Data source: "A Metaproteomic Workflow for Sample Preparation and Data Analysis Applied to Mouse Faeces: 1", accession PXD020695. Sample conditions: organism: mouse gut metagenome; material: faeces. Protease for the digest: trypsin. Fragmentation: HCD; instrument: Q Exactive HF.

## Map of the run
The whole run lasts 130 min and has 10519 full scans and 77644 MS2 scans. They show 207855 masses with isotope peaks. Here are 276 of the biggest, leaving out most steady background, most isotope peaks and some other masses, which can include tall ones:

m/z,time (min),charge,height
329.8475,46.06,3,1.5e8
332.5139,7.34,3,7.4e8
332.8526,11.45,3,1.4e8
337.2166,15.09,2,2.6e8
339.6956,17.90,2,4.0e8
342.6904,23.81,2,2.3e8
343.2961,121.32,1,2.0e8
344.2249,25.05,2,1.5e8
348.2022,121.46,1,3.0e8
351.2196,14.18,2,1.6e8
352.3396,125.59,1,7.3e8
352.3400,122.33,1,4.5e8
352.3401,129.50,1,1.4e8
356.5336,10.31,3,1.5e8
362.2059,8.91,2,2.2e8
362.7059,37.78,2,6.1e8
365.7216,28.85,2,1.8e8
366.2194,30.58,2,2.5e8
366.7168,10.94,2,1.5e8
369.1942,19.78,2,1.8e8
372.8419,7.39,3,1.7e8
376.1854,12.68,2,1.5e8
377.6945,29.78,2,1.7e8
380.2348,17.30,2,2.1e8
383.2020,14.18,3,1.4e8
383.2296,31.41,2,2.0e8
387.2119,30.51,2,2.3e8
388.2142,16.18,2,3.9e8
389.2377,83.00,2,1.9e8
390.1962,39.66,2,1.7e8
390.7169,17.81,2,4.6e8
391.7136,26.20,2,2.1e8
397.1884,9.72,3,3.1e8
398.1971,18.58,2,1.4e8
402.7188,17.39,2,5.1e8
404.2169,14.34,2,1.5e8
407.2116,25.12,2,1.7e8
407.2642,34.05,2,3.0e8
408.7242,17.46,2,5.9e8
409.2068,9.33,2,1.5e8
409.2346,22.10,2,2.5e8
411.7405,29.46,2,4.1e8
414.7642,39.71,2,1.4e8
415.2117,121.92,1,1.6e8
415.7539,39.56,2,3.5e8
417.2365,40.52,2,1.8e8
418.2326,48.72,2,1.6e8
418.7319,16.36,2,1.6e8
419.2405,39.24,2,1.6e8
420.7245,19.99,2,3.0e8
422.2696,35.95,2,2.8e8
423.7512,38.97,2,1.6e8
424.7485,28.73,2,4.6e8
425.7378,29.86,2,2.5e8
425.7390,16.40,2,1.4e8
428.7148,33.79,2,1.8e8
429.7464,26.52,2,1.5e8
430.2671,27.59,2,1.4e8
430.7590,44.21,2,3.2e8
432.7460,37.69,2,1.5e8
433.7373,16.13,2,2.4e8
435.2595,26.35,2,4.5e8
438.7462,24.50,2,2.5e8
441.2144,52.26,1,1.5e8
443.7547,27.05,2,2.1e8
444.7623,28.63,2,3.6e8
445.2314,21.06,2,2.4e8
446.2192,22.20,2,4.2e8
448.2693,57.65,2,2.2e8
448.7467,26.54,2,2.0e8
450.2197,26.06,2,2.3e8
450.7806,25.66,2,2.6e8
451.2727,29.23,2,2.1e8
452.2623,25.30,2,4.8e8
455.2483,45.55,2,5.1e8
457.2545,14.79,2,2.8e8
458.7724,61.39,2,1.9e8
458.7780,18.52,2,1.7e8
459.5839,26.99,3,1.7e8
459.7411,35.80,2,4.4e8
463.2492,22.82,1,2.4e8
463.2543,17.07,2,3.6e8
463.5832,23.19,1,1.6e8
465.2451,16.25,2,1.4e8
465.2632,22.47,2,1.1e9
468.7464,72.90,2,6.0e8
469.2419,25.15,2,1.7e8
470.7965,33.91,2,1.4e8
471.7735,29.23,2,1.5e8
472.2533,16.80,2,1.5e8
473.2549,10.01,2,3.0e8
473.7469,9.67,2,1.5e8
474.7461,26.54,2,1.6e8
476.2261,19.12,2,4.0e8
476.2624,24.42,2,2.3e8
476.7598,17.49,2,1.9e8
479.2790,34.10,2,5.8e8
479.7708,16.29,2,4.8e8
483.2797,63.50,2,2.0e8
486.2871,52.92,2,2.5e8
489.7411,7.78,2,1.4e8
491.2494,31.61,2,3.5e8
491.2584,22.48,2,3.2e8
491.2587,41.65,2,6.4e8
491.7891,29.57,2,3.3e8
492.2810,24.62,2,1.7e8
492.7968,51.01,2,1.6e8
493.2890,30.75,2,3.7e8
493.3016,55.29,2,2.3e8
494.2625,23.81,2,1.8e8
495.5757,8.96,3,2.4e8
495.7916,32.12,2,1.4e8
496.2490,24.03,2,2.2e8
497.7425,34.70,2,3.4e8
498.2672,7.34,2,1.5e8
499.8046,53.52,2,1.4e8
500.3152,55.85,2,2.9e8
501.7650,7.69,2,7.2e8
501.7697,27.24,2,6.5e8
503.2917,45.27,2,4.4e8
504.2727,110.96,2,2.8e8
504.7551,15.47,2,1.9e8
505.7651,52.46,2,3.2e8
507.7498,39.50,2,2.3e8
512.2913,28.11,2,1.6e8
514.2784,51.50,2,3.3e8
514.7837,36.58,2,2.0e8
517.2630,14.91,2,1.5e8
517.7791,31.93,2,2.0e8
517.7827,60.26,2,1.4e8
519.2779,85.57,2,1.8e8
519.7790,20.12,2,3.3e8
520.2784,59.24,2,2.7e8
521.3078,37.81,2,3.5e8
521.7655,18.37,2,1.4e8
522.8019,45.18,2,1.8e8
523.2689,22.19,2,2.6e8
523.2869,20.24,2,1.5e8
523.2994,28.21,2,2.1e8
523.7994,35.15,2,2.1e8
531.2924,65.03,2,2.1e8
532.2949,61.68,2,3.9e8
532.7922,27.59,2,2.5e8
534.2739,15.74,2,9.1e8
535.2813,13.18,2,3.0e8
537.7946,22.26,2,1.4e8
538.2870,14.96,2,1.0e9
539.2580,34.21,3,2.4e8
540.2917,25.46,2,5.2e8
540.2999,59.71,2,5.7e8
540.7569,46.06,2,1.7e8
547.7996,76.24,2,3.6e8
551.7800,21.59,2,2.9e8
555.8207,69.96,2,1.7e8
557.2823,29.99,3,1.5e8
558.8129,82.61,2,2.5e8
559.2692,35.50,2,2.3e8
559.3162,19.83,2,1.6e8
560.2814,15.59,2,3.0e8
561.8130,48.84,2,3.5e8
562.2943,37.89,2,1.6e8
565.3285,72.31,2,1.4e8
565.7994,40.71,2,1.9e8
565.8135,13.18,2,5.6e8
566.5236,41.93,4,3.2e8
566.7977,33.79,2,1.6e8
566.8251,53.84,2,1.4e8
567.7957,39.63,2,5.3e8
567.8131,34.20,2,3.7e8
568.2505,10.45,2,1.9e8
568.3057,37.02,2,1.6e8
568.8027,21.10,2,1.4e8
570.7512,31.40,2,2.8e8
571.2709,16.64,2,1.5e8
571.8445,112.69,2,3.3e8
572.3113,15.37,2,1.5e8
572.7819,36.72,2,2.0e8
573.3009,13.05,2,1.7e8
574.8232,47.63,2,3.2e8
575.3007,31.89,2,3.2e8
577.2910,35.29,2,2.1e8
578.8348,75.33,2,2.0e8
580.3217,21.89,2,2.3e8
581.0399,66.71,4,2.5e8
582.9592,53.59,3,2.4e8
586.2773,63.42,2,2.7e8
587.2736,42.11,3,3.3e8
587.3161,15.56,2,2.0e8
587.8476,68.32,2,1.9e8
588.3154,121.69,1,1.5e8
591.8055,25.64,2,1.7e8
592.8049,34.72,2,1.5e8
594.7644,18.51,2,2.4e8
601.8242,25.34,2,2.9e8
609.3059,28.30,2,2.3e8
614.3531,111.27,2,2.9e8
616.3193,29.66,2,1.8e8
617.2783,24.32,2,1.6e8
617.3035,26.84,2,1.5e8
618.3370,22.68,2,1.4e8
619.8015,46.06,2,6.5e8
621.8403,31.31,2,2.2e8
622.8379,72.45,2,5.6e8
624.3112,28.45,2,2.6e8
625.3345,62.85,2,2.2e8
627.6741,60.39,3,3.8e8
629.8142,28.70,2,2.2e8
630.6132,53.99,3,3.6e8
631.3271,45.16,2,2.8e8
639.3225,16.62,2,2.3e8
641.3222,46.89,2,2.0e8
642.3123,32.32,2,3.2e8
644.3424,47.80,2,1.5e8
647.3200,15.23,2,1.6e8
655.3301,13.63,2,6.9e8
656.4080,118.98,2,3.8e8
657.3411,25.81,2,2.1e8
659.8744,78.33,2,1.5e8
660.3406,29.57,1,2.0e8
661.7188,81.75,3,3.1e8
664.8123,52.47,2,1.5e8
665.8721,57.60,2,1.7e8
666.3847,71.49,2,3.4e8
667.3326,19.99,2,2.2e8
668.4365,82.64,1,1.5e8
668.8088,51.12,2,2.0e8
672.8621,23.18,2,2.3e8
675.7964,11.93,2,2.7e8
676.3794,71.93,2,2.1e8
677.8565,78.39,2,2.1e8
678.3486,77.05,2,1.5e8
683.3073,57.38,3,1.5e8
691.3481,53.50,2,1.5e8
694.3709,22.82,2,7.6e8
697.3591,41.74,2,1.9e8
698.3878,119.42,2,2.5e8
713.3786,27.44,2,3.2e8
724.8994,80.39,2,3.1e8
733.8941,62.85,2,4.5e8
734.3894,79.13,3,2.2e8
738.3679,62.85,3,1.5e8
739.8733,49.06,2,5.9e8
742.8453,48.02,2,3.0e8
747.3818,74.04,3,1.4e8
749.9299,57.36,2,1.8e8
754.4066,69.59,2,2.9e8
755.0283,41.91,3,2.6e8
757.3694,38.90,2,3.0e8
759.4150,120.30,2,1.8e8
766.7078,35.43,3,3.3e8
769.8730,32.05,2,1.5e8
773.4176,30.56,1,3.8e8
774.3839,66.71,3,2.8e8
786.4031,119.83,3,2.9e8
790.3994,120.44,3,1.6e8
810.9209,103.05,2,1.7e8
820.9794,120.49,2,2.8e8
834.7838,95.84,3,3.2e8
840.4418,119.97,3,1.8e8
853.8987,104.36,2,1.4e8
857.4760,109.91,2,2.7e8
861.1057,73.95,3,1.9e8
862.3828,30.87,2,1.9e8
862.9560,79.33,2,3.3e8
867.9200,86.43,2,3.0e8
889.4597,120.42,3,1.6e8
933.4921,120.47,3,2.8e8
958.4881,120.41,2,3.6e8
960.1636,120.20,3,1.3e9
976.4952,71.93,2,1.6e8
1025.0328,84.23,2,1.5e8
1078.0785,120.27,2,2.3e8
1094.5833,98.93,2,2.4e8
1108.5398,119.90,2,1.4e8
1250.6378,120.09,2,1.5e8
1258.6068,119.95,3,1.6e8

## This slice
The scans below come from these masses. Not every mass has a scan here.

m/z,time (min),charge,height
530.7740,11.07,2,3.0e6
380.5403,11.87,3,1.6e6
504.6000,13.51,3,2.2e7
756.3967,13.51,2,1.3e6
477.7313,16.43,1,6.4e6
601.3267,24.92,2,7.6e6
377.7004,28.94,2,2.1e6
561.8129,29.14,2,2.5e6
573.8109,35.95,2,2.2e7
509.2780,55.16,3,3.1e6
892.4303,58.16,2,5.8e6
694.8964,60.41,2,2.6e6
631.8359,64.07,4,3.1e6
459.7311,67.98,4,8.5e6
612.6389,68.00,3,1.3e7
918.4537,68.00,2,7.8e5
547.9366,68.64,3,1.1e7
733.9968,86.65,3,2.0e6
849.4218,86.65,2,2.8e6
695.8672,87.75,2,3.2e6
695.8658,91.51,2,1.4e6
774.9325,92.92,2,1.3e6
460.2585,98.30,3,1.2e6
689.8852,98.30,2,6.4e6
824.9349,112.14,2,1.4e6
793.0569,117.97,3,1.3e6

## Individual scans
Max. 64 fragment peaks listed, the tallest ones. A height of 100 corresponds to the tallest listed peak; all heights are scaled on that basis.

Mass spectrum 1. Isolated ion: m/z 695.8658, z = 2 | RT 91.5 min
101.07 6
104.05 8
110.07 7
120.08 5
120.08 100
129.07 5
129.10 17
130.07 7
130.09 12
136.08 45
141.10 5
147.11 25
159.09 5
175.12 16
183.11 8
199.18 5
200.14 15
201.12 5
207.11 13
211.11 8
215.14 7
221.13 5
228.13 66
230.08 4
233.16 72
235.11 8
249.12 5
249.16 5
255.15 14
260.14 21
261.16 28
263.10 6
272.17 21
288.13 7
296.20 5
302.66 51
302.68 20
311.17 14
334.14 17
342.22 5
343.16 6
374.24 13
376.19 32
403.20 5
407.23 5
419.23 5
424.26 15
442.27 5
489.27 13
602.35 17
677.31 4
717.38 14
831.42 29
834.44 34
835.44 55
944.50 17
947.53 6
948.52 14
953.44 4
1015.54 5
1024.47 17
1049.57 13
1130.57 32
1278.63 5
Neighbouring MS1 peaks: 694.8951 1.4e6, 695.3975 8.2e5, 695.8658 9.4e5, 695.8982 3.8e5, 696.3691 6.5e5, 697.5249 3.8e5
Sequences that fit: unidentified

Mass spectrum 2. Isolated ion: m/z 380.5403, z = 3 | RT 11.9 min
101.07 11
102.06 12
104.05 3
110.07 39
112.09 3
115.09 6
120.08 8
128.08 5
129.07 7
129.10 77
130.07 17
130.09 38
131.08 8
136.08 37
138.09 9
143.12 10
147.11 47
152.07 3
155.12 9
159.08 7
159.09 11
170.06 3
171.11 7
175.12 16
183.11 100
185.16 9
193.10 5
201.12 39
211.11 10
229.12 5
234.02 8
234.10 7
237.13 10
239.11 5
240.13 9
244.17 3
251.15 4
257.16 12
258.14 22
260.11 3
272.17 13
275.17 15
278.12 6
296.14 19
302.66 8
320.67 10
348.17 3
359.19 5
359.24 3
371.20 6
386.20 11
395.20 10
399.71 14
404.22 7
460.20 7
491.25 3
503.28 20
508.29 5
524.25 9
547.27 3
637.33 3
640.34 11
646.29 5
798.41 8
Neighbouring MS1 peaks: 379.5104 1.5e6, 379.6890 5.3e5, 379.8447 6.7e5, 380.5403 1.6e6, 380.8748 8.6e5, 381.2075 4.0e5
Sequences that fit:
1) EVLGTHVEQK 0.99
Labelled peaks: [(147.11, "y1+"), (275.17, "y2+"), (138.09, "y2++"), (404.22, "y3+"), (503.28, "y4+"), (640.34, "y5+"), (320.67, "y5++"), (371.20, "y6++"), (798.41, "y7+"), (399.71, "y7++"), (229.12, "b2+"), (637.33, "b6+"), (129.10, "y1-H2O+"), (130.09, "y1-NH3+"), (257.16, "y2-H2O+"), (258.14, "y2-NH3+"), (386.20, "y3-H2O+"), (211.11, "b2-H2O+"), (102.06, "a1+"), (201.12, "a2+"), (278.12, "int. GTH-H2O"), (296.14, "int. GTH"), (395.20, "int. GTHV"), (101.07, "imm(Q)"), (110.07, "imm(H)")]

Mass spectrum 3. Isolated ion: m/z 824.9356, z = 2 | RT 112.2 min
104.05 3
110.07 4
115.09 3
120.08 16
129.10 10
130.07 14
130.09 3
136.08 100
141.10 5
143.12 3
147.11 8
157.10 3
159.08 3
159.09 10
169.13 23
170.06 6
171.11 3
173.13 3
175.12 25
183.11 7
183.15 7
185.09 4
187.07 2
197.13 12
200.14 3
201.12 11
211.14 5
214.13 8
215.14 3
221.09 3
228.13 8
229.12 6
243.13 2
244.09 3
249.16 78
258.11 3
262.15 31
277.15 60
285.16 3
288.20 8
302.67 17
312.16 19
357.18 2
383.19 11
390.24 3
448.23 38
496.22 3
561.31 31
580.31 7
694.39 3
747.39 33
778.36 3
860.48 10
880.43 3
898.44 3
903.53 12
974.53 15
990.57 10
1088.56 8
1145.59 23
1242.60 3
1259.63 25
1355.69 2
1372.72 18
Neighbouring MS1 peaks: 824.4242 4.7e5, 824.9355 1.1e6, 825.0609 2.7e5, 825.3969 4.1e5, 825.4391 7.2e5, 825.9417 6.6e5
Sequences that fit:
1) LYLNGNNLWLWSR 0.99
Labelled peaks: [(175.12, "y1+"), (262.15, "y2+"), (448.23, "y3+"), (561.31, "y4+"), (747.39, "y5+"), (860.48, "y6+"), (974.53, "y7+"), (1145.59, "y9+"), (1259.63, "y10+"), (1372.72, "y11+"), (277.15, "b2+"), (390.24, "b3+"), (1088.56, "b9+"), (1242.60, "y10-NH3+"), (1355.69, "y11-NH3+"), (249.16, "a2+"), (200.14, "int. LN-CO"), (228.13, "int. LN"), (285.16, "int. LNG"), (136.08, "imm(Y)"), (159.09, "imm(W)")]

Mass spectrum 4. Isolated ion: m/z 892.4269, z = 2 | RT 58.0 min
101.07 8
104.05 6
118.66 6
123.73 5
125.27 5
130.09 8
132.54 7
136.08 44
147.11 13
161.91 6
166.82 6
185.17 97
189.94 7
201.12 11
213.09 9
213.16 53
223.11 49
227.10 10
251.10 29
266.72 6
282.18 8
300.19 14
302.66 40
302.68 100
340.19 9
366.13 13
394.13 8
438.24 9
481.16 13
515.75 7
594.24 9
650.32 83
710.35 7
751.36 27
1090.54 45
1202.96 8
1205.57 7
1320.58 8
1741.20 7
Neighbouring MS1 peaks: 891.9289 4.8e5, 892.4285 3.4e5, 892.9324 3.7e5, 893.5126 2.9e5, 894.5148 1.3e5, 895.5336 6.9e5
Sequences that fit:
1) VLSYDDPELTPDYQK picked at isotope +1 0.99
Labelled peaks: [(147.11, "y1+"), (438.24, "y3+"), (650.32, "y5+"), (751.36, "y6+"), (1090.54, "y9+"), (1205.57, "y10+"), (1320.58, "y11+"), (213.16, "b2+"), (300.19, "b3+"), (130.09, "y1-NH3+"), (282.18, "b3-H2O+"), (185.17, "a2+"), (201.12, "int. LS"), (213.09, "int. DP"), (223.11, "int. SY-CO"), (227.10, "int. PE"), (251.10, "int. SY"), (340.19, "int. PEL"), (366.13, "int. SYD"), (394.13, "int. YDD"), (481.16, "int. SYDD"), (101.07, "imm(Q)"), (136.08, "imm(Y)")]

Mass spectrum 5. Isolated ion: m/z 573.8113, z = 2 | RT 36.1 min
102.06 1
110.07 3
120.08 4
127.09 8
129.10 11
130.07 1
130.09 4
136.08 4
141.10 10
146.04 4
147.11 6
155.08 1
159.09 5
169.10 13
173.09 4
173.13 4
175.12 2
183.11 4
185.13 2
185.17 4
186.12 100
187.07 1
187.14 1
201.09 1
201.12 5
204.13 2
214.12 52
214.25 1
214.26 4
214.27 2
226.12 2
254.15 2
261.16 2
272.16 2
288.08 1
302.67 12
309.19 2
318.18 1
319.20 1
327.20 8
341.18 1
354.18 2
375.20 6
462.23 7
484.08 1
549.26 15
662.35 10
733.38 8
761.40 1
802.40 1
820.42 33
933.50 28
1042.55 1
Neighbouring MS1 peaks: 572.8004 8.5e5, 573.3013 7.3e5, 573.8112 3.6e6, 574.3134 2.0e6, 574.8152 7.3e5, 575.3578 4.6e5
Sequences that fit:
1) NVISALSSGGNK 0.99
Labelled peaks: [(147.11, "y1+"), (261.16, "y2+"), (318.18, "y3+"), (375.20, "y4+"), (462.23, "y5+"), (549.26, "y6+"), (662.35, "y7+"), (733.38, "y8+"), (820.42, "y9+"), (933.50, "y10+"), (214.12, "b2+"), (327.20, "b3+"), (129.10, "y1-H2O+"), (130.09, "y1-NH3+"), (802.40, "y9-H2O+"), (309.19, "b3-H2O+"), (186.12, "a2+"), (173.13, "int. IS-CO"), (183.11, "int. IS-H2O"), (185.13, "int. AL"), (201.12, "int. IS"), (254.15, "int. ISA-H2O"), (272.16, "int. ISA")]

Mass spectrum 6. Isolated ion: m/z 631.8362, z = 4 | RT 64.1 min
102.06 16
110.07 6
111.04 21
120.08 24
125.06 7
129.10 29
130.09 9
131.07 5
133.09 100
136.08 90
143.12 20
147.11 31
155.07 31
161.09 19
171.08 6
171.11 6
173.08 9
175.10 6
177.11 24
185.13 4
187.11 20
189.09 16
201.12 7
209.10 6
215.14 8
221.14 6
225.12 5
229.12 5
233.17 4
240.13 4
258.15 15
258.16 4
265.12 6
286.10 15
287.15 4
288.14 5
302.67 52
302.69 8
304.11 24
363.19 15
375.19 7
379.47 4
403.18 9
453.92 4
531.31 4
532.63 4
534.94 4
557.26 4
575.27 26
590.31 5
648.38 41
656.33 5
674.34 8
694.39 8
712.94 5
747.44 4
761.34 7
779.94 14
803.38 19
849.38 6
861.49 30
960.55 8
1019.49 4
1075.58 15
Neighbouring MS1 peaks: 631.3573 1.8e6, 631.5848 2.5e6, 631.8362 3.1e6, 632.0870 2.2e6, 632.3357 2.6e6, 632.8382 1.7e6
Sequences that fit:
1) AHGHTAVEYGIGFRPGVALNLSEK picked at isotope +1 0.90
Labelled peaks: [(147.11, "y1+"), (363.19, "y3+"), (590.31, "y5+"), (694.39, "y13++"), (209.10, "b2+"), (403.18, "b4+"), (575.27, "b6+"), (288.14, "b6++"), (674.34, "b7+"), (803.38, "b8+"), (129.10, "y1-H2O+"), (130.09, "y1-NH3+"), (258.15, "y2-H2O+"), (287.15, "y5-NH3++"), (557.26, "b6-H2O+"), (656.33, "b7-H2O+"), (375.19, "a4+"), (102.06, "imm(E)"), (110.07, "imm(H)"), (120.08, "imm(F)"), (136.08, "imm(Y)")]

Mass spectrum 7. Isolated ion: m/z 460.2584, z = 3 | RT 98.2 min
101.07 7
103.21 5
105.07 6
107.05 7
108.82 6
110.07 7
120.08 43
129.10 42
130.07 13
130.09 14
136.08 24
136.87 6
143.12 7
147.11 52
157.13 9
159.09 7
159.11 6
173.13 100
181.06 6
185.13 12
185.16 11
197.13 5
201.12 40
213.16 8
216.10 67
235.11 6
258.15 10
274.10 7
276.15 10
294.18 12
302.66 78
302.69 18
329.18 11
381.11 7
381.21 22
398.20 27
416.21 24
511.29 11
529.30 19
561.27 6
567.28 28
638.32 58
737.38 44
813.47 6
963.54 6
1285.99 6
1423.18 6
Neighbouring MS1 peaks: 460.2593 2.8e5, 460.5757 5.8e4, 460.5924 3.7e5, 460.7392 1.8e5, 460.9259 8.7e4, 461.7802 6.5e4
Sequences that fit:
1) SISQILVAADSFK 0.99
Labelled peaks: [(147.11, "y1+"), (294.18, "y2+"), (381.21, "y3+"), (567.28, "y5+"), (638.32, "y6+"), (737.38, "y7+"), (963.54, "y9+"), (201.12, "b2+"), (416.21, "b4+"), (529.30, "b5+"), (129.10, "y1-H2O+"), (130.09, "y1-NH3+"), (398.20, "b4-H2O+"), (511.29, "b5-H2O+"), (173.13, "a2+"), (185.16, "int. LV-CO"), (213.16, "int. LV"), (216.10, "int. SQ"), (235.11, "int. SF"), (274.10, "int. ADS"), (329.18, "int. ISQ"), (101.07, "imm(Q)"), (120.08, "imm(F)")]

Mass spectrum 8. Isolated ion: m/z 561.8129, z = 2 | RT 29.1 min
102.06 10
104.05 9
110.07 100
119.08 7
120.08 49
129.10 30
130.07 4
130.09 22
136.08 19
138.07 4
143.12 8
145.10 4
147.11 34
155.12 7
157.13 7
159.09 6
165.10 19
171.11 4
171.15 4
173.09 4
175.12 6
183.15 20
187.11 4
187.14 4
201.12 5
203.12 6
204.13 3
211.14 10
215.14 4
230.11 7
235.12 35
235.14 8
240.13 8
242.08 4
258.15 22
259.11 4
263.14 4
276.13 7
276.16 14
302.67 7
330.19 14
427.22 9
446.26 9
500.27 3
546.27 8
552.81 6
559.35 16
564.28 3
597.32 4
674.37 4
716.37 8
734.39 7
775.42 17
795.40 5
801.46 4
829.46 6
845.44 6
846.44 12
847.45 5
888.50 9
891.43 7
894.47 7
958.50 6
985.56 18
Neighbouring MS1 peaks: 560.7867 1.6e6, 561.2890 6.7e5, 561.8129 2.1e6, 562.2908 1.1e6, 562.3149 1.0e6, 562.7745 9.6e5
Sequences that fit:
1) HPLTDIGIEK 0.99
Labelled peaks: [(147.11, "y1+"), (276.16, "y2+"), (446.26, "y4+"), (559.35, "y5+"), (674.37, "y6+"), (775.42, "y7+"), (888.50, "y8+"), (985.56, "y9+"), (235.12, "b2+"), (564.28, "b5+"), (734.39, "b7+"), (129.10, "y1-H2O+"), (130.09, "y1-NH3+"), (258.15, "y2-H2O+"), (330.19, "b3-H2O+"), (546.27, "b5-H2O+"), (716.37, "b7-H2O+"), (829.46, "b8-H2O+"), (958.50, "b9-H2O+"), (552.81, "precursor-H2O++"), (143.12, "int. IG-CO"), (171.11, "int. IG"), (183.15, "int. PL-CO"), (187.14, "int. LT-CO"), (211.14, "int. PL"), (215.14, "int. LT"), (427.22, "int. PLTD"), (597.32, "int. PLTDIG"), (102.06, "imm(E)"), (110.07, "imm(H)")]

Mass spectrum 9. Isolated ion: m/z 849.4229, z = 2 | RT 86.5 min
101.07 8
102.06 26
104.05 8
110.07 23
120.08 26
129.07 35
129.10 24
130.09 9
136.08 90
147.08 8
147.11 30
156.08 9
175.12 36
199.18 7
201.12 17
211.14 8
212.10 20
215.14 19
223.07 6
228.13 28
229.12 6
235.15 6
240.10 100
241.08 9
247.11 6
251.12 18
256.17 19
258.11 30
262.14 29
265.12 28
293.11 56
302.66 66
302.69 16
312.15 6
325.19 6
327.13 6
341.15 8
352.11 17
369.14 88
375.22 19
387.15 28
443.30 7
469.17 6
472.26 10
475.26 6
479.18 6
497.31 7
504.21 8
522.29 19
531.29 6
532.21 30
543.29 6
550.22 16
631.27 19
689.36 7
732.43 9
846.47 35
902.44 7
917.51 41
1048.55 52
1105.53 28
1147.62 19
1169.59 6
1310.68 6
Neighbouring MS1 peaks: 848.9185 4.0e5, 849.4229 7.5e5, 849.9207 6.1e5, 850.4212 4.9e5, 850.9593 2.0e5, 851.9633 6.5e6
Sequences that fit:
1) EQEYVMAGGPLFIDK picked at isotope +1 0.99
Labelled peaks: [(147.11, "y1+"), (262.14, "y2+"), (375.22, "y3+"), (522.29, "y4+"), (732.43, "y6+"), (846.47, "y8+"), (917.51, "y9+"), (1048.55, "y10+"), (1147.62, "y11+"), (1310.68, "y12+"), (258.11, "b2+"), (387.15, "b3+"), (550.22, "b4+"), (129.10, "y1-H2O+"), (130.09, "y1-NH3+"), (240.10, "b2-H2O+"), (241.08, "b2-NH3+"), (369.14, "b3-H2O+"), (532.21, "b4-H2O+"), (631.27, "b5-H2O+"), (102.06, "a1+"), (129.07, "int. AG"), (201.12, "int. ID-CO"), (211.14, "int. PL"), (212.10, "int. GGP"), (229.12, "int. ID"), (265.12, "int. EY-CO"), (293.11, "int. EY"), (325.19, "int. GGPL"), (101.07, "imm(Q)"), (104.05, "imm(M)"), (120.08, "imm(F)"), (136.08, "imm(Y)")]

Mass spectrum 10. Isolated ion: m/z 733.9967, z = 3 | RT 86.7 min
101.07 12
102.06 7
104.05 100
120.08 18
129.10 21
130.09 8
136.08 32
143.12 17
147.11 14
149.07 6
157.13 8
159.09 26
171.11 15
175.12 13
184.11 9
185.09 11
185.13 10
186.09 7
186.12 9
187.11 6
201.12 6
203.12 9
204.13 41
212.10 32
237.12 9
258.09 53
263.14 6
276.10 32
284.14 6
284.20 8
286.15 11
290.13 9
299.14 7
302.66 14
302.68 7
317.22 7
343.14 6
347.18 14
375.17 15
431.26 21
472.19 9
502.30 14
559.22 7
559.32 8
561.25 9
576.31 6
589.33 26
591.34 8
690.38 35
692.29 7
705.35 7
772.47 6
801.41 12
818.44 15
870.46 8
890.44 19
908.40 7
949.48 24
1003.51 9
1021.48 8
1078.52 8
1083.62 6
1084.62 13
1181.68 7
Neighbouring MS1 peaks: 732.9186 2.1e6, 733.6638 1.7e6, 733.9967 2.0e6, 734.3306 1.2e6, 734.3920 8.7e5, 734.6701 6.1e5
Sequences that fit:
1) GSMVWMSPNMEMQTSAGGLGK picked at isotope +1 0.95
2) GSMVWMSPN(deam)MEMQTSAGGLGK 0.05
Labelled peaks for the leading candidate: [(147.11, "y1+"), (204.13, "y2+"), (317.22, "y3+"), (431.26, "y5+"), (502.30, "y6+"), (589.33, "y7+"), (690.38, "y8+"), (818.44, "y9+"), (949.48, "y10+"), (1078.52, "y11+"), (276.10, "b3+"), (375.17, "b4+"), (561.25, "b5+"), (692.29, "b6+"), (129.10, "y1-H2O+"), (130.09, "y1-NH3+"), (186.12, "y2-H2O+"), (187.11, "y2-NH3+"), (801.41, "y9-NH3+"), (258.09, "b3-H2O+"), (347.18, "a4+"), (143.12, "int. GL-CO"), (171.11, "int. GL"), (184.11, "int. PN-CO"), (185.09, "int. SP"), (186.09, "int. AGG"), (212.10, "int. PN"), (286.15, "int. VW"), (299.14, "int. SPN"), (343.14, "int. PNM"), (472.19, "int. PNME"), (101.07, "imm(Q)"), (102.06, "imm(E)"), (104.05, "imm(M)"), (159.09, "imm(W)")]

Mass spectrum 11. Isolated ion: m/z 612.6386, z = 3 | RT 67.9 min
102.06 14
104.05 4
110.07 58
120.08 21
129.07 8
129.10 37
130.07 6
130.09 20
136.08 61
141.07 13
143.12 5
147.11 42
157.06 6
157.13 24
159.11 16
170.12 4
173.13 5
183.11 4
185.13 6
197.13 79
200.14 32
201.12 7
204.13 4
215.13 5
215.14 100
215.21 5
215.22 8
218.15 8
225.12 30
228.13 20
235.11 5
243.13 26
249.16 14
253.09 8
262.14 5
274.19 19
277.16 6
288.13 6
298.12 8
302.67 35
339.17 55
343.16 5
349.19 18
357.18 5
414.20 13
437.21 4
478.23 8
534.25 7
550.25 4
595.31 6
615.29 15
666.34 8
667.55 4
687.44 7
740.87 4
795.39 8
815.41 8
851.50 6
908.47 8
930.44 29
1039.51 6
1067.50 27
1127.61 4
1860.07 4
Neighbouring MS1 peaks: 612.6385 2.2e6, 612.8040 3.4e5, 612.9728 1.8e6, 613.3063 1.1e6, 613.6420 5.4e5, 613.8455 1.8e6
Sequences that fit:
1) ELNLDAIHDTVHEMAK 0.99
Labelled peaks: [(147.11, "y1+"), (218.15, "y2+"), (349.19, "y3+"), (478.23, "y4+"), (615.29, "y5+"), (815.41, "y7+"), (930.44, "y8+"), (1067.50, "y9+"), (534.25, "y9++"), (243.13, "b2+"), (357.18, "b3+"), (129.10, "y1-H2O+"), (130.09, "y1-NH3+"), (200.14, "y2-H2O+"), (201.12, "y2-NH3+"), (225.12, "b2-H2O+"), (339.17, "b3-H2O+"), (102.06, "a1+"), (215.14, "a2+"), (157.13, "int. AI-CO"), (185.13, "int. AI"), (228.13, "int. LN"), (253.09, "int. HD"), (343.16, "int. NLD"), (414.20, "int. NLDA"), (437.21, "int. DAIH"), (104.05, "imm(M)"), (110.07, "imm(H)")]

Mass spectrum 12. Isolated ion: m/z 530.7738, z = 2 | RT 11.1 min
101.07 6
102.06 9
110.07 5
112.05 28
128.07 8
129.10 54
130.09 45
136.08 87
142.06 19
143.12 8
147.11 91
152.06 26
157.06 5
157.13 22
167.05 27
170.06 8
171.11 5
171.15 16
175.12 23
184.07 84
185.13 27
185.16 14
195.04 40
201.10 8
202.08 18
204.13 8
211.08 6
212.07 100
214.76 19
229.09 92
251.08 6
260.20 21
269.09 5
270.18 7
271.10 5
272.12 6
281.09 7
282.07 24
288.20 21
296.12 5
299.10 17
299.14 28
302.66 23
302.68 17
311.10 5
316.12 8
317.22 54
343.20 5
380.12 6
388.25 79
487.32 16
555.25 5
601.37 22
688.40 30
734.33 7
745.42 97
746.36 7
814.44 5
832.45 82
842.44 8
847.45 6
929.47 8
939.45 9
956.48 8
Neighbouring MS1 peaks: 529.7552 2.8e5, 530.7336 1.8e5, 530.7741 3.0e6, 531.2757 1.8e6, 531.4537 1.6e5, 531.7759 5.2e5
Sequences that fit:
1) NNSGSNVAGIK 0.99
Labelled peaks: [(147.11, "y1+"), (260.20, "y2+"), (317.22, "y3+"), (388.25, "y4+"), (487.32, "y5+"), (601.37, "y6+"), (688.40, "y7+"), (745.42, "y8+"), (832.45, "y9+"), (229.09, "b2+"), (316.12, "b3+"), (129.10, "y1-H2O+"), (130.09, "y1-NH3+"), (814.44, "y9-H2O+"), (929.47, "y10-NH3+"), (211.08, "b2-H2O+"), (212.07, "b2-NH3+"), (299.10, "b3-NH3+"), (201.10, "a2+"), (143.12, "int. VA-CO"), (171.11, "int. VA"), (184.07, "int. NS-H2O"), (202.08, "int. NS")]

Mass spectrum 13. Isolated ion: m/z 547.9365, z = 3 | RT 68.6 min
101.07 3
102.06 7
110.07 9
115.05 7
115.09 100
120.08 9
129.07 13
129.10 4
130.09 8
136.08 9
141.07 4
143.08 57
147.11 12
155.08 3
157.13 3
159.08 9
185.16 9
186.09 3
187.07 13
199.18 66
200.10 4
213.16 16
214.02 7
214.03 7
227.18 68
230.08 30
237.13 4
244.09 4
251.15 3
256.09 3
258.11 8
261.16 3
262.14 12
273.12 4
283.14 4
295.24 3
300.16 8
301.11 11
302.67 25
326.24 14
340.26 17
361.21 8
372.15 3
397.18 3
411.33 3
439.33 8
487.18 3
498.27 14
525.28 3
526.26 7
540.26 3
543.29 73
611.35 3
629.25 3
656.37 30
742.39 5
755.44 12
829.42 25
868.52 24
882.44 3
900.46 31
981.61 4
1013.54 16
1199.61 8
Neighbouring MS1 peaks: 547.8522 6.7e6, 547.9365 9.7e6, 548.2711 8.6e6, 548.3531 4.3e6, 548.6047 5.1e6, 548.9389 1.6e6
Sequences that fit:
1) AAGGDAGELASMLHVDK 0.99
Labelled peaks: [(147.11, "y1+"), (262.14, "y2+"), (361.21, "y3+"), (498.27, "y4+"), (611.35, "y5+"), (742.39, "y6+"), (829.42, "y7+"), (900.46, "y8+"), (1013.54, "y9+"), (1199.61, "y11+"), (143.08, "b2+"), (200.10, "b3+"), (372.15, "b5+"), (629.25, "b8+"), (129.10, "y1-H2O+"), (130.09, "y1-NH3+"), (882.44, "y8-H2O+"), (115.09, "a2+"), (186.09, "int. AGG"), (230.08, "int. GGD"), (244.09, "int. GDA"), (258.11, "int. AGE"), (300.16, "int. GEL"), (301.11, "int. AGGD"), (102.06, "imm(E)"), (110.07, "imm(H)")]

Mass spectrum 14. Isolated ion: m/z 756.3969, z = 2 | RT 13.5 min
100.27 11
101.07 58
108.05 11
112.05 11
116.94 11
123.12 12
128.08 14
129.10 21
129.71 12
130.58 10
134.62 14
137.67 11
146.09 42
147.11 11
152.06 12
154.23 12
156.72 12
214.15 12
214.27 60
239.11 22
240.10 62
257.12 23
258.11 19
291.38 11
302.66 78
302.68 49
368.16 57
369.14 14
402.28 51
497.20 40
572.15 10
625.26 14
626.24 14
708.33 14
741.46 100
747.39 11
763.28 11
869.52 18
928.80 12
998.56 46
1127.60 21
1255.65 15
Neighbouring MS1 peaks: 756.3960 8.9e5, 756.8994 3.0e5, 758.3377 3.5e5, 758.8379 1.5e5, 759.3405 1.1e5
Sequences that fit:
1) QQQEEQPLEVRK 0.99
Labelled peaks: [(147.11, "y1+"), (402.28, "y3+"), (741.46, "y6+"), (869.52, "y7+"), (998.56, "y8+"), (1127.60, "y9+"), (257.12, "b2+"), (129.10, "y1-H2O+"), (239.11, "b2-H2O+"), (240.10, "b2-NH3+"), (368.16, "b3-NH3+"), (497.20, "b4-NH3+"), (625.26, "b5-H2O+"), (626.24, "b5-NH3+"), (101.07, "a1+"), (747.39, "precursor-H2O++"), (258.11, "int. QE")]

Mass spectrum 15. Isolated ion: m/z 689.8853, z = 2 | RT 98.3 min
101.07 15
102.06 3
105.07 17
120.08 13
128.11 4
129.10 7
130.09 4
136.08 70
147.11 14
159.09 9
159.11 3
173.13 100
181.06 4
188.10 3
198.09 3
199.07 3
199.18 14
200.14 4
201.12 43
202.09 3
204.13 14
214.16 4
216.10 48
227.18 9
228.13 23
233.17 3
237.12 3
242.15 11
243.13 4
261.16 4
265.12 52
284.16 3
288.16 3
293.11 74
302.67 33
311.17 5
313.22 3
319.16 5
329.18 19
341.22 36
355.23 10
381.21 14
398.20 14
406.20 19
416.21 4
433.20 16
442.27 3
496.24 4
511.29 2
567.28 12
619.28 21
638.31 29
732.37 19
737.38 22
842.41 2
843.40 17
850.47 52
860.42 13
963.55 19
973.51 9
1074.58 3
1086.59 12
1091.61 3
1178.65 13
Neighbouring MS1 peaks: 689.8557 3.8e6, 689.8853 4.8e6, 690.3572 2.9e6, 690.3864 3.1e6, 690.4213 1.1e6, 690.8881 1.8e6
The same neutral mass as scan 7, at another charge and at about the same time. Shared peaks include that scan's b2+, b4+, y1+, y3+, y5+, y6+, y7+ and y9+.
Sequences that fit:
1) SISQILVAADSFK 0.99
Labelled peaks: [(147.11, "y1+"), (381.21, "y3+"), (496.24, "y4+"), (567.28, "y5+"), (638.31, "y6+"), (737.38, "y7+"), (850.47, "y8+"), (963.55, "y9+"), (1091.61, "y10+"), (1178.65, "y11+"), (201.12, "b2+"), (288.16, "b3+"), (416.21, "b4+"), (129.10, "y1-H2O+"), (130.09, "y1-NH3+"), (1074.58, "y10-NH3+"), (398.20, "b4-H2O+"), (511.29, "b5-H2O+"), (173.13, "a2+"), (242.15, "int. VAA"), (311.17, "int. ISQ-H2O"), (329.18, "int. ISQ"), (355.23, "int. QIL"), (442.27, "int. ISQI"), (101.07, "imm(Q)"), (120.08, "imm(F)")]

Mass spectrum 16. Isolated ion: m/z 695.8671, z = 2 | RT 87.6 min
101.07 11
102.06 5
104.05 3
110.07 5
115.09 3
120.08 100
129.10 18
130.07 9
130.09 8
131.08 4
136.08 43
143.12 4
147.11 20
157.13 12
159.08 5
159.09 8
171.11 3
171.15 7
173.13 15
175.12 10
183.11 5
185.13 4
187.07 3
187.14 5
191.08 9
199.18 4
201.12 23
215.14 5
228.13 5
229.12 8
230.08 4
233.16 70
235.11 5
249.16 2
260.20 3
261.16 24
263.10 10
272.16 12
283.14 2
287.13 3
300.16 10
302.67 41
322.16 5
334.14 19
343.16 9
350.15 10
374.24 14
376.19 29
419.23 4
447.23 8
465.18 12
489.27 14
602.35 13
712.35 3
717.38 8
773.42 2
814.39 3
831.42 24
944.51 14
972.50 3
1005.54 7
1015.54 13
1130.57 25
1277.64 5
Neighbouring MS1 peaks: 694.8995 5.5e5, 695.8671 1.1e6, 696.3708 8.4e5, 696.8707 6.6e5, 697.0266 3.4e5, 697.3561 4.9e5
Sequences that fit: no confident match

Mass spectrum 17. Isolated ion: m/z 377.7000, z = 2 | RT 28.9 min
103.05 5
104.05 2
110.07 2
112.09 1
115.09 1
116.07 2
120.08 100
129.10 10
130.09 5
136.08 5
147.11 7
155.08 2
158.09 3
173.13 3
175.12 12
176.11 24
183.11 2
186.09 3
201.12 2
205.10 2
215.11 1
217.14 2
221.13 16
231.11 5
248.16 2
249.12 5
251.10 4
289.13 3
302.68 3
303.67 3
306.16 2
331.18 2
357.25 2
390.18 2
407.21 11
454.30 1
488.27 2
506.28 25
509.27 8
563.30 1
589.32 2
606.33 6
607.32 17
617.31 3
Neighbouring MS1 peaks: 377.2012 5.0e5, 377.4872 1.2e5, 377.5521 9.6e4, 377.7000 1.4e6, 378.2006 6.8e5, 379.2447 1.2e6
Sequences that fit:
1) FPGGFTK picked at isotope +1 0.65
2) another sequence or form 0.35
Labelled peaks: [(147.11, "y1+"), (248.16, "y2+"), (509.27, "y5+"), (606.33, "y6+"), (303.67, "y6++"), (129.10, "y1-H2O+"), (130.09, "y1-NH3+"), (217.14, "a2+"), (155.08, "int. PG"), (221.13, "int. FT-CO"), (231.11, "int. FT-H2O"), (249.12, "int. FT"), (120.08, "imm(F)"), (607.32, "y6+ M+1")]

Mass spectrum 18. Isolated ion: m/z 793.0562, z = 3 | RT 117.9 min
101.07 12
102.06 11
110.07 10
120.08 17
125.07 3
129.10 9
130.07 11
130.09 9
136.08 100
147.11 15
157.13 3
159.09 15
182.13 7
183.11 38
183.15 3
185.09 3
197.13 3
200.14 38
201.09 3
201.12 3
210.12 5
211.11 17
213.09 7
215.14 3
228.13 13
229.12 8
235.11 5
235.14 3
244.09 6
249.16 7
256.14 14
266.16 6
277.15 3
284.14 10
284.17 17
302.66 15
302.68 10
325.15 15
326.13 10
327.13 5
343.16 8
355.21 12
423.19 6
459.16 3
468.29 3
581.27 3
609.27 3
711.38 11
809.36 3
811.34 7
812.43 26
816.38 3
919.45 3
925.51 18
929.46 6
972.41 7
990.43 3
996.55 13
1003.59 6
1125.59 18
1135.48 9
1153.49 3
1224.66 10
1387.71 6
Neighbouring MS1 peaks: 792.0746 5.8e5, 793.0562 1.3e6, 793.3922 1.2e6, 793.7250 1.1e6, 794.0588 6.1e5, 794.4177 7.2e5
Sequences that fit: unknown

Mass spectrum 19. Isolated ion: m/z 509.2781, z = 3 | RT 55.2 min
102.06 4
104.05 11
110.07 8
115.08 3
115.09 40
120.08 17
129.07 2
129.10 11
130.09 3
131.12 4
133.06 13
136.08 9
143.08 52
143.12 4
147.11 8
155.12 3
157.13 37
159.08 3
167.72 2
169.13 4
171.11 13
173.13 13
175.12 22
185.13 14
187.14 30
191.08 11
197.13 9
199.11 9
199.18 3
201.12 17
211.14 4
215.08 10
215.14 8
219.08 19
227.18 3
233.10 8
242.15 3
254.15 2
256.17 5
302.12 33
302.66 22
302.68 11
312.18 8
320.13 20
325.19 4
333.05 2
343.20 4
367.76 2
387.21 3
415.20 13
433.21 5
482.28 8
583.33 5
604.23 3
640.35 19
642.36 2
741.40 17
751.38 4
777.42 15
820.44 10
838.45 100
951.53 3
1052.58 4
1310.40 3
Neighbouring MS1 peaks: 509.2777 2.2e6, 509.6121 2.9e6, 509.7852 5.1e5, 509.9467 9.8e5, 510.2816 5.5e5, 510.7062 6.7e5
Sequences that fit:
1) AALSMTIPTGTGIHR 0.99
Labelled peaks: [(175.12, "y1+"), (312.18, "y2+"), (482.28, "y4+"), (583.33, "y5+"), (640.35, "y6+"), (741.40, "y7+"), (838.45, "y8+"), (951.53, "y9+"), (1052.58, "y10+"), (143.08, "b2+"), (256.17, "b3+"), (343.20, "b4+"), (820.44, "y8-H2O+"), (325.19, "b4-H2O+"), (115.09, "a2+"), (143.12, "int. GI-CO"), (157.13, "int. AL-CO"), (159.08, "int. TG"), (171.11, "int. GI"), (173.13, "int. LS-CO"), (185.13, "int. AL"), (187.14, "int. TI-CO"), (191.08, "int. SM-CO"), (197.13, "int. TI-H2O"), (199.11, "int. PT"), (201.12, "int. LS"), (211.14, "int. IP"), (215.08, "int. MT-H2O"), (215.14, "int. TI"), (219.08, "int. SM"), (233.10, "int. MT"), (302.12, "int. SMT-H2O"), (320.13, "int. SMT"), (433.21, "int. LSMT"), (104.05, "imm(M)"), (110.07, "imm(H)")]

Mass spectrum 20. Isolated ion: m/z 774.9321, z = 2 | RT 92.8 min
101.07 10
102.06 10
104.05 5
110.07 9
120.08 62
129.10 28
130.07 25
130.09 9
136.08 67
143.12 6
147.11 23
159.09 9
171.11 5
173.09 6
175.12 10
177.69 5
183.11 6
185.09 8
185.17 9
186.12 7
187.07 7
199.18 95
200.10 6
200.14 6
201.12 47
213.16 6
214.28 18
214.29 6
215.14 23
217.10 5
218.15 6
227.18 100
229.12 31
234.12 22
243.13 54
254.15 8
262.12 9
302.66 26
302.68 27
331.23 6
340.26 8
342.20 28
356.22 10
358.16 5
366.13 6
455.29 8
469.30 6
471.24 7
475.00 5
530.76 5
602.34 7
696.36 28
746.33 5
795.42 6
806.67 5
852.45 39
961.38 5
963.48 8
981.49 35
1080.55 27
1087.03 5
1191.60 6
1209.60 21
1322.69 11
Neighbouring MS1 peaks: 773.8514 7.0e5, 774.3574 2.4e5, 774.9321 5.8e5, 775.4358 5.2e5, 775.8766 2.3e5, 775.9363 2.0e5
Sequences that fit:
1) IIIEVEGVSYDIAK 0.99
Labelled peaks: [(147.11, "y1+"), (218.15, "y2+"), (331.23, "y3+"), (696.36, "y6+"), (795.42, "y7+"), (852.45, "y8+"), (981.49, "y9+"), (1080.55, "y10+"), (1209.60, "y11+"), (1322.69, "y12+"), (227.18, "b2+"), (340.26, "b3+"), (469.30, "b4+"), (129.10, "y1-H2O+"), (130.09, "y1-NH3+"), (200.14, "y2-H2O+"), (201.12, "y2-NH3+"), (963.48, "y9-H2O+"), (1191.60, "y11-H2O+"), (199.18, "a2+"), (187.07, "int. EG"), (215.14, "int. IE-CO"), (229.12, "int. EV"), (243.13, "int. IE"), (342.20, "int. IEV"), (356.22, "int. IIE"), (358.16, "int. EVE"), (366.13, "int. SYD"), (455.29, "int. IIEV"), (471.24, "int. IEVE"), (102.06, "imm(E)"), (136.08, "imm(Y)")]

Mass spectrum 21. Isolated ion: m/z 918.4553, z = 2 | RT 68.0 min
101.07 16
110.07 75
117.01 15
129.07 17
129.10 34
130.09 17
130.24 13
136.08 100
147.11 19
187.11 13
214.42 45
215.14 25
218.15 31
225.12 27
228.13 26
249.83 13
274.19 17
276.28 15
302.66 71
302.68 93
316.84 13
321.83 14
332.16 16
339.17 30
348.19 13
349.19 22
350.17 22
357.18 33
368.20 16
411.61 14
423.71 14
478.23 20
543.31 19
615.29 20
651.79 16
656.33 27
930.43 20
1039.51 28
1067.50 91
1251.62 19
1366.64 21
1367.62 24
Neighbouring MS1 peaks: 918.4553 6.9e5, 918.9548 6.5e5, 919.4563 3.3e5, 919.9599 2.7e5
The same neutral mass as scan 11, in a different charge state and at about the same time. Shared peaks include scan 11's b3+, y1+, y2+, y3+, y4+, y5+, y8+ and y9+.
Sequences that fit:
1) ELNLDAIHDTVHEMAK 0.99
Labelled peaks: [(147.11, "y1+"), (218.15, "y2+"), (349.19, "y3+"), (478.23, "y4+"), (615.29, "y5+"), (930.43, "y8+"), (1067.50, "y9+"), (1251.62, "y11+"), (1366.64, "y12+"), (357.18, "b3+"), (656.33, "b6+"), (129.10, "y1-H2O+"), (130.09, "y1-NH3+"), (225.12, "b2-H2O+"), (339.17, "b3-H2O+"), (215.14, "a2+"), (228.13, "int. LN"), (110.07, "imm(H)")]

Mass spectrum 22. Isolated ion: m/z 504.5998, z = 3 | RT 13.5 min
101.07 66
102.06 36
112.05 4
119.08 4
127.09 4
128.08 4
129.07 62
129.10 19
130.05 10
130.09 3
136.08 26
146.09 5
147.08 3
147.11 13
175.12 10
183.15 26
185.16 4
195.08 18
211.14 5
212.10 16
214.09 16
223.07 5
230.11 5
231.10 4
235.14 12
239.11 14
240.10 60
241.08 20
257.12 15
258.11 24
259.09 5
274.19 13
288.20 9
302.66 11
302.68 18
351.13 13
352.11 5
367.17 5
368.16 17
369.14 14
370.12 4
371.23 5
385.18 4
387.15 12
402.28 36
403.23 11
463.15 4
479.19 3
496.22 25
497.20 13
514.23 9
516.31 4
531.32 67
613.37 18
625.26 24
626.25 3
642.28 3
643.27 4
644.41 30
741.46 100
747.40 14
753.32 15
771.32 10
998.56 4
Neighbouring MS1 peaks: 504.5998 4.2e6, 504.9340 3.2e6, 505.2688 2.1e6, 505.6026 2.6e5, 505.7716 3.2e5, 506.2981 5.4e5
Same neutral mass as scan 14, in a different charge state and at about the same time. Recurring here: that scan's b2+, y1+, y3+, y6+ and y8+.
Sequences that fit:
1) QQQEEQPLEVRK 0.99
Labelled peaks: [(147.11, "y1+"), (402.28, "y3+"), (531.32, "y4+"), (644.41, "y5+"), (741.46, "y6+"), (371.23, "y6++"), (998.56, "y8+"), (257.12, "b2+"), (385.18, "b3+"), (514.23, "b4+"), (643.27, "b5+"), (771.32, "b6+"), (129.10, "y1-H2O+"), (130.09, "y1-NH3+"), (239.11, "b2-H2O+"), (240.10, "b2-NH3+"), (367.17, "b3-H2O+"), (368.16, "b3-NH3+"), (496.22, "b4-H2O+"), (497.20, "b4-NH3+"), (625.26, "b5-H2O+"), (753.32, "b6-H2O+"), (101.07, "a1+"), (183.15, "int. PL-CO"), (211.14, "int. PL"), (230.11, "int. QE-CO"), (231.10, "int. EE-CO"), (241.08, "int. EE-H2O"), (258.11, "int. QE"), (259.09, "int. EE"), (369.14, "int. QEE-H2O"), (387.15, "int. QEE"), (102.06, "imm(E)")]

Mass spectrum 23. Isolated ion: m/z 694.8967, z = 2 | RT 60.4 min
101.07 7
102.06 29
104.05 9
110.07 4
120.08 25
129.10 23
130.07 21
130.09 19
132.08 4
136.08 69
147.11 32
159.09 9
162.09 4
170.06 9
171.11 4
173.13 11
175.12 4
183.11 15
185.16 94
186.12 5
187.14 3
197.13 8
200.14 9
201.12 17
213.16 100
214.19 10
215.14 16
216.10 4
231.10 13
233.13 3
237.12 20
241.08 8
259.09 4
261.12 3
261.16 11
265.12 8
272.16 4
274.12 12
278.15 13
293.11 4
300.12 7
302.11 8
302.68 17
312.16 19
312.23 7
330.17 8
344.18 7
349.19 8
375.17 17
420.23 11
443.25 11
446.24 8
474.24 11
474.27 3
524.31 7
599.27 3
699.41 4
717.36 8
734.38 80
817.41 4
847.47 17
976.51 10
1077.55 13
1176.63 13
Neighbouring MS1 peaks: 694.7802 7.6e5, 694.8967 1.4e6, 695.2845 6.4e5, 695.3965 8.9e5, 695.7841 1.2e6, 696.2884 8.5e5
Sequences that fit:
1) IVVTEIPYNVNK 0.50
2) IVVTELPYNVNK 0.50
Labelled peaks for the leading candidate: [(147.11, "y1+"), (261.16, "y2+"), (474.27, "y4+"), (734.38, "y6+"), (847.47, "y7+"), (976.51, "y8+"), (1077.55, "y9+"), (1176.63, "y10+"), (213.16, "b2+"), (312.23, "b3+"), (129.10, "y1-H2O+"), (130.09, "y1-NH3+"), (717.36, "y6-NH3+"), (524.31, "b5-H2O+"), (185.16, "a2+"), (173.13, "int. VT-CO"), (183.11, "int. VT-H2O"), (201.12, "int. VT"), (231.10, "int. TE"), (233.13, "int. PY-CO"), (261.12, "int. PY"), (312.16, "int. VTE-H2O"), (330.17, "int. VTE"), (344.18, "int. TEI"), (375.17, "int. PYN"), (443.25, "int. VTEI"), (474.24, "int. PYNV"), (102.06, "imm(E)"), (136.08, "imm(Y)")]

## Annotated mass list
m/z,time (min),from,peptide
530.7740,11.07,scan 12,NNSGSNVAGIK
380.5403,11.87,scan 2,EVLGTHVEQK
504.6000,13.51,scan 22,QQQEEQPLEVRK
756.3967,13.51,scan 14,QQQEEQPLEVRK
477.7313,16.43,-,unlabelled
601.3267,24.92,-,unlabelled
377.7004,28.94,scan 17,FPGGFTK picked at isotope +1 (uncertain)
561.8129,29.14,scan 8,HPLTDIGIEK
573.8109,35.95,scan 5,NVISALSSGGNK
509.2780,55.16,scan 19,AALSMTIPTGTGIHR
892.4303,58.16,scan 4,VLSYDDPELTPDYQK picked at isotope +1
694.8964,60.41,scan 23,IVVTEIPYNVNK (I or L uncertain)
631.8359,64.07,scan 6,AHGHTAVEYGIGFRPGVALNLSEK picked at isotope +1
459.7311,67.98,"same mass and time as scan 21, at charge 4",ELNLDAIHDTVHEMAK
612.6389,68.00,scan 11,ELNLDAIHDTVHEMAK
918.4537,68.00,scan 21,ELNLDAIHDTVHEMAK
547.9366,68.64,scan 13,AAGGDAGELASMLHVDK
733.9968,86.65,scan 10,GSMVWMSPNMEMQTSAGGLGK picked at isotope +1
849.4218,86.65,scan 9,EQEYVMAGGPLFIDK picked at isotope +1
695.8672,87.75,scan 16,unlabelled
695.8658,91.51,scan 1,unlabelled
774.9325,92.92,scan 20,IIIEVEGVSYDIAK
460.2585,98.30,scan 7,SISQILVAADSFK
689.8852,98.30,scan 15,SISQILVAADSFK
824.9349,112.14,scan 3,LYLNGNNLWLWSR
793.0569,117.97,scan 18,unlabelled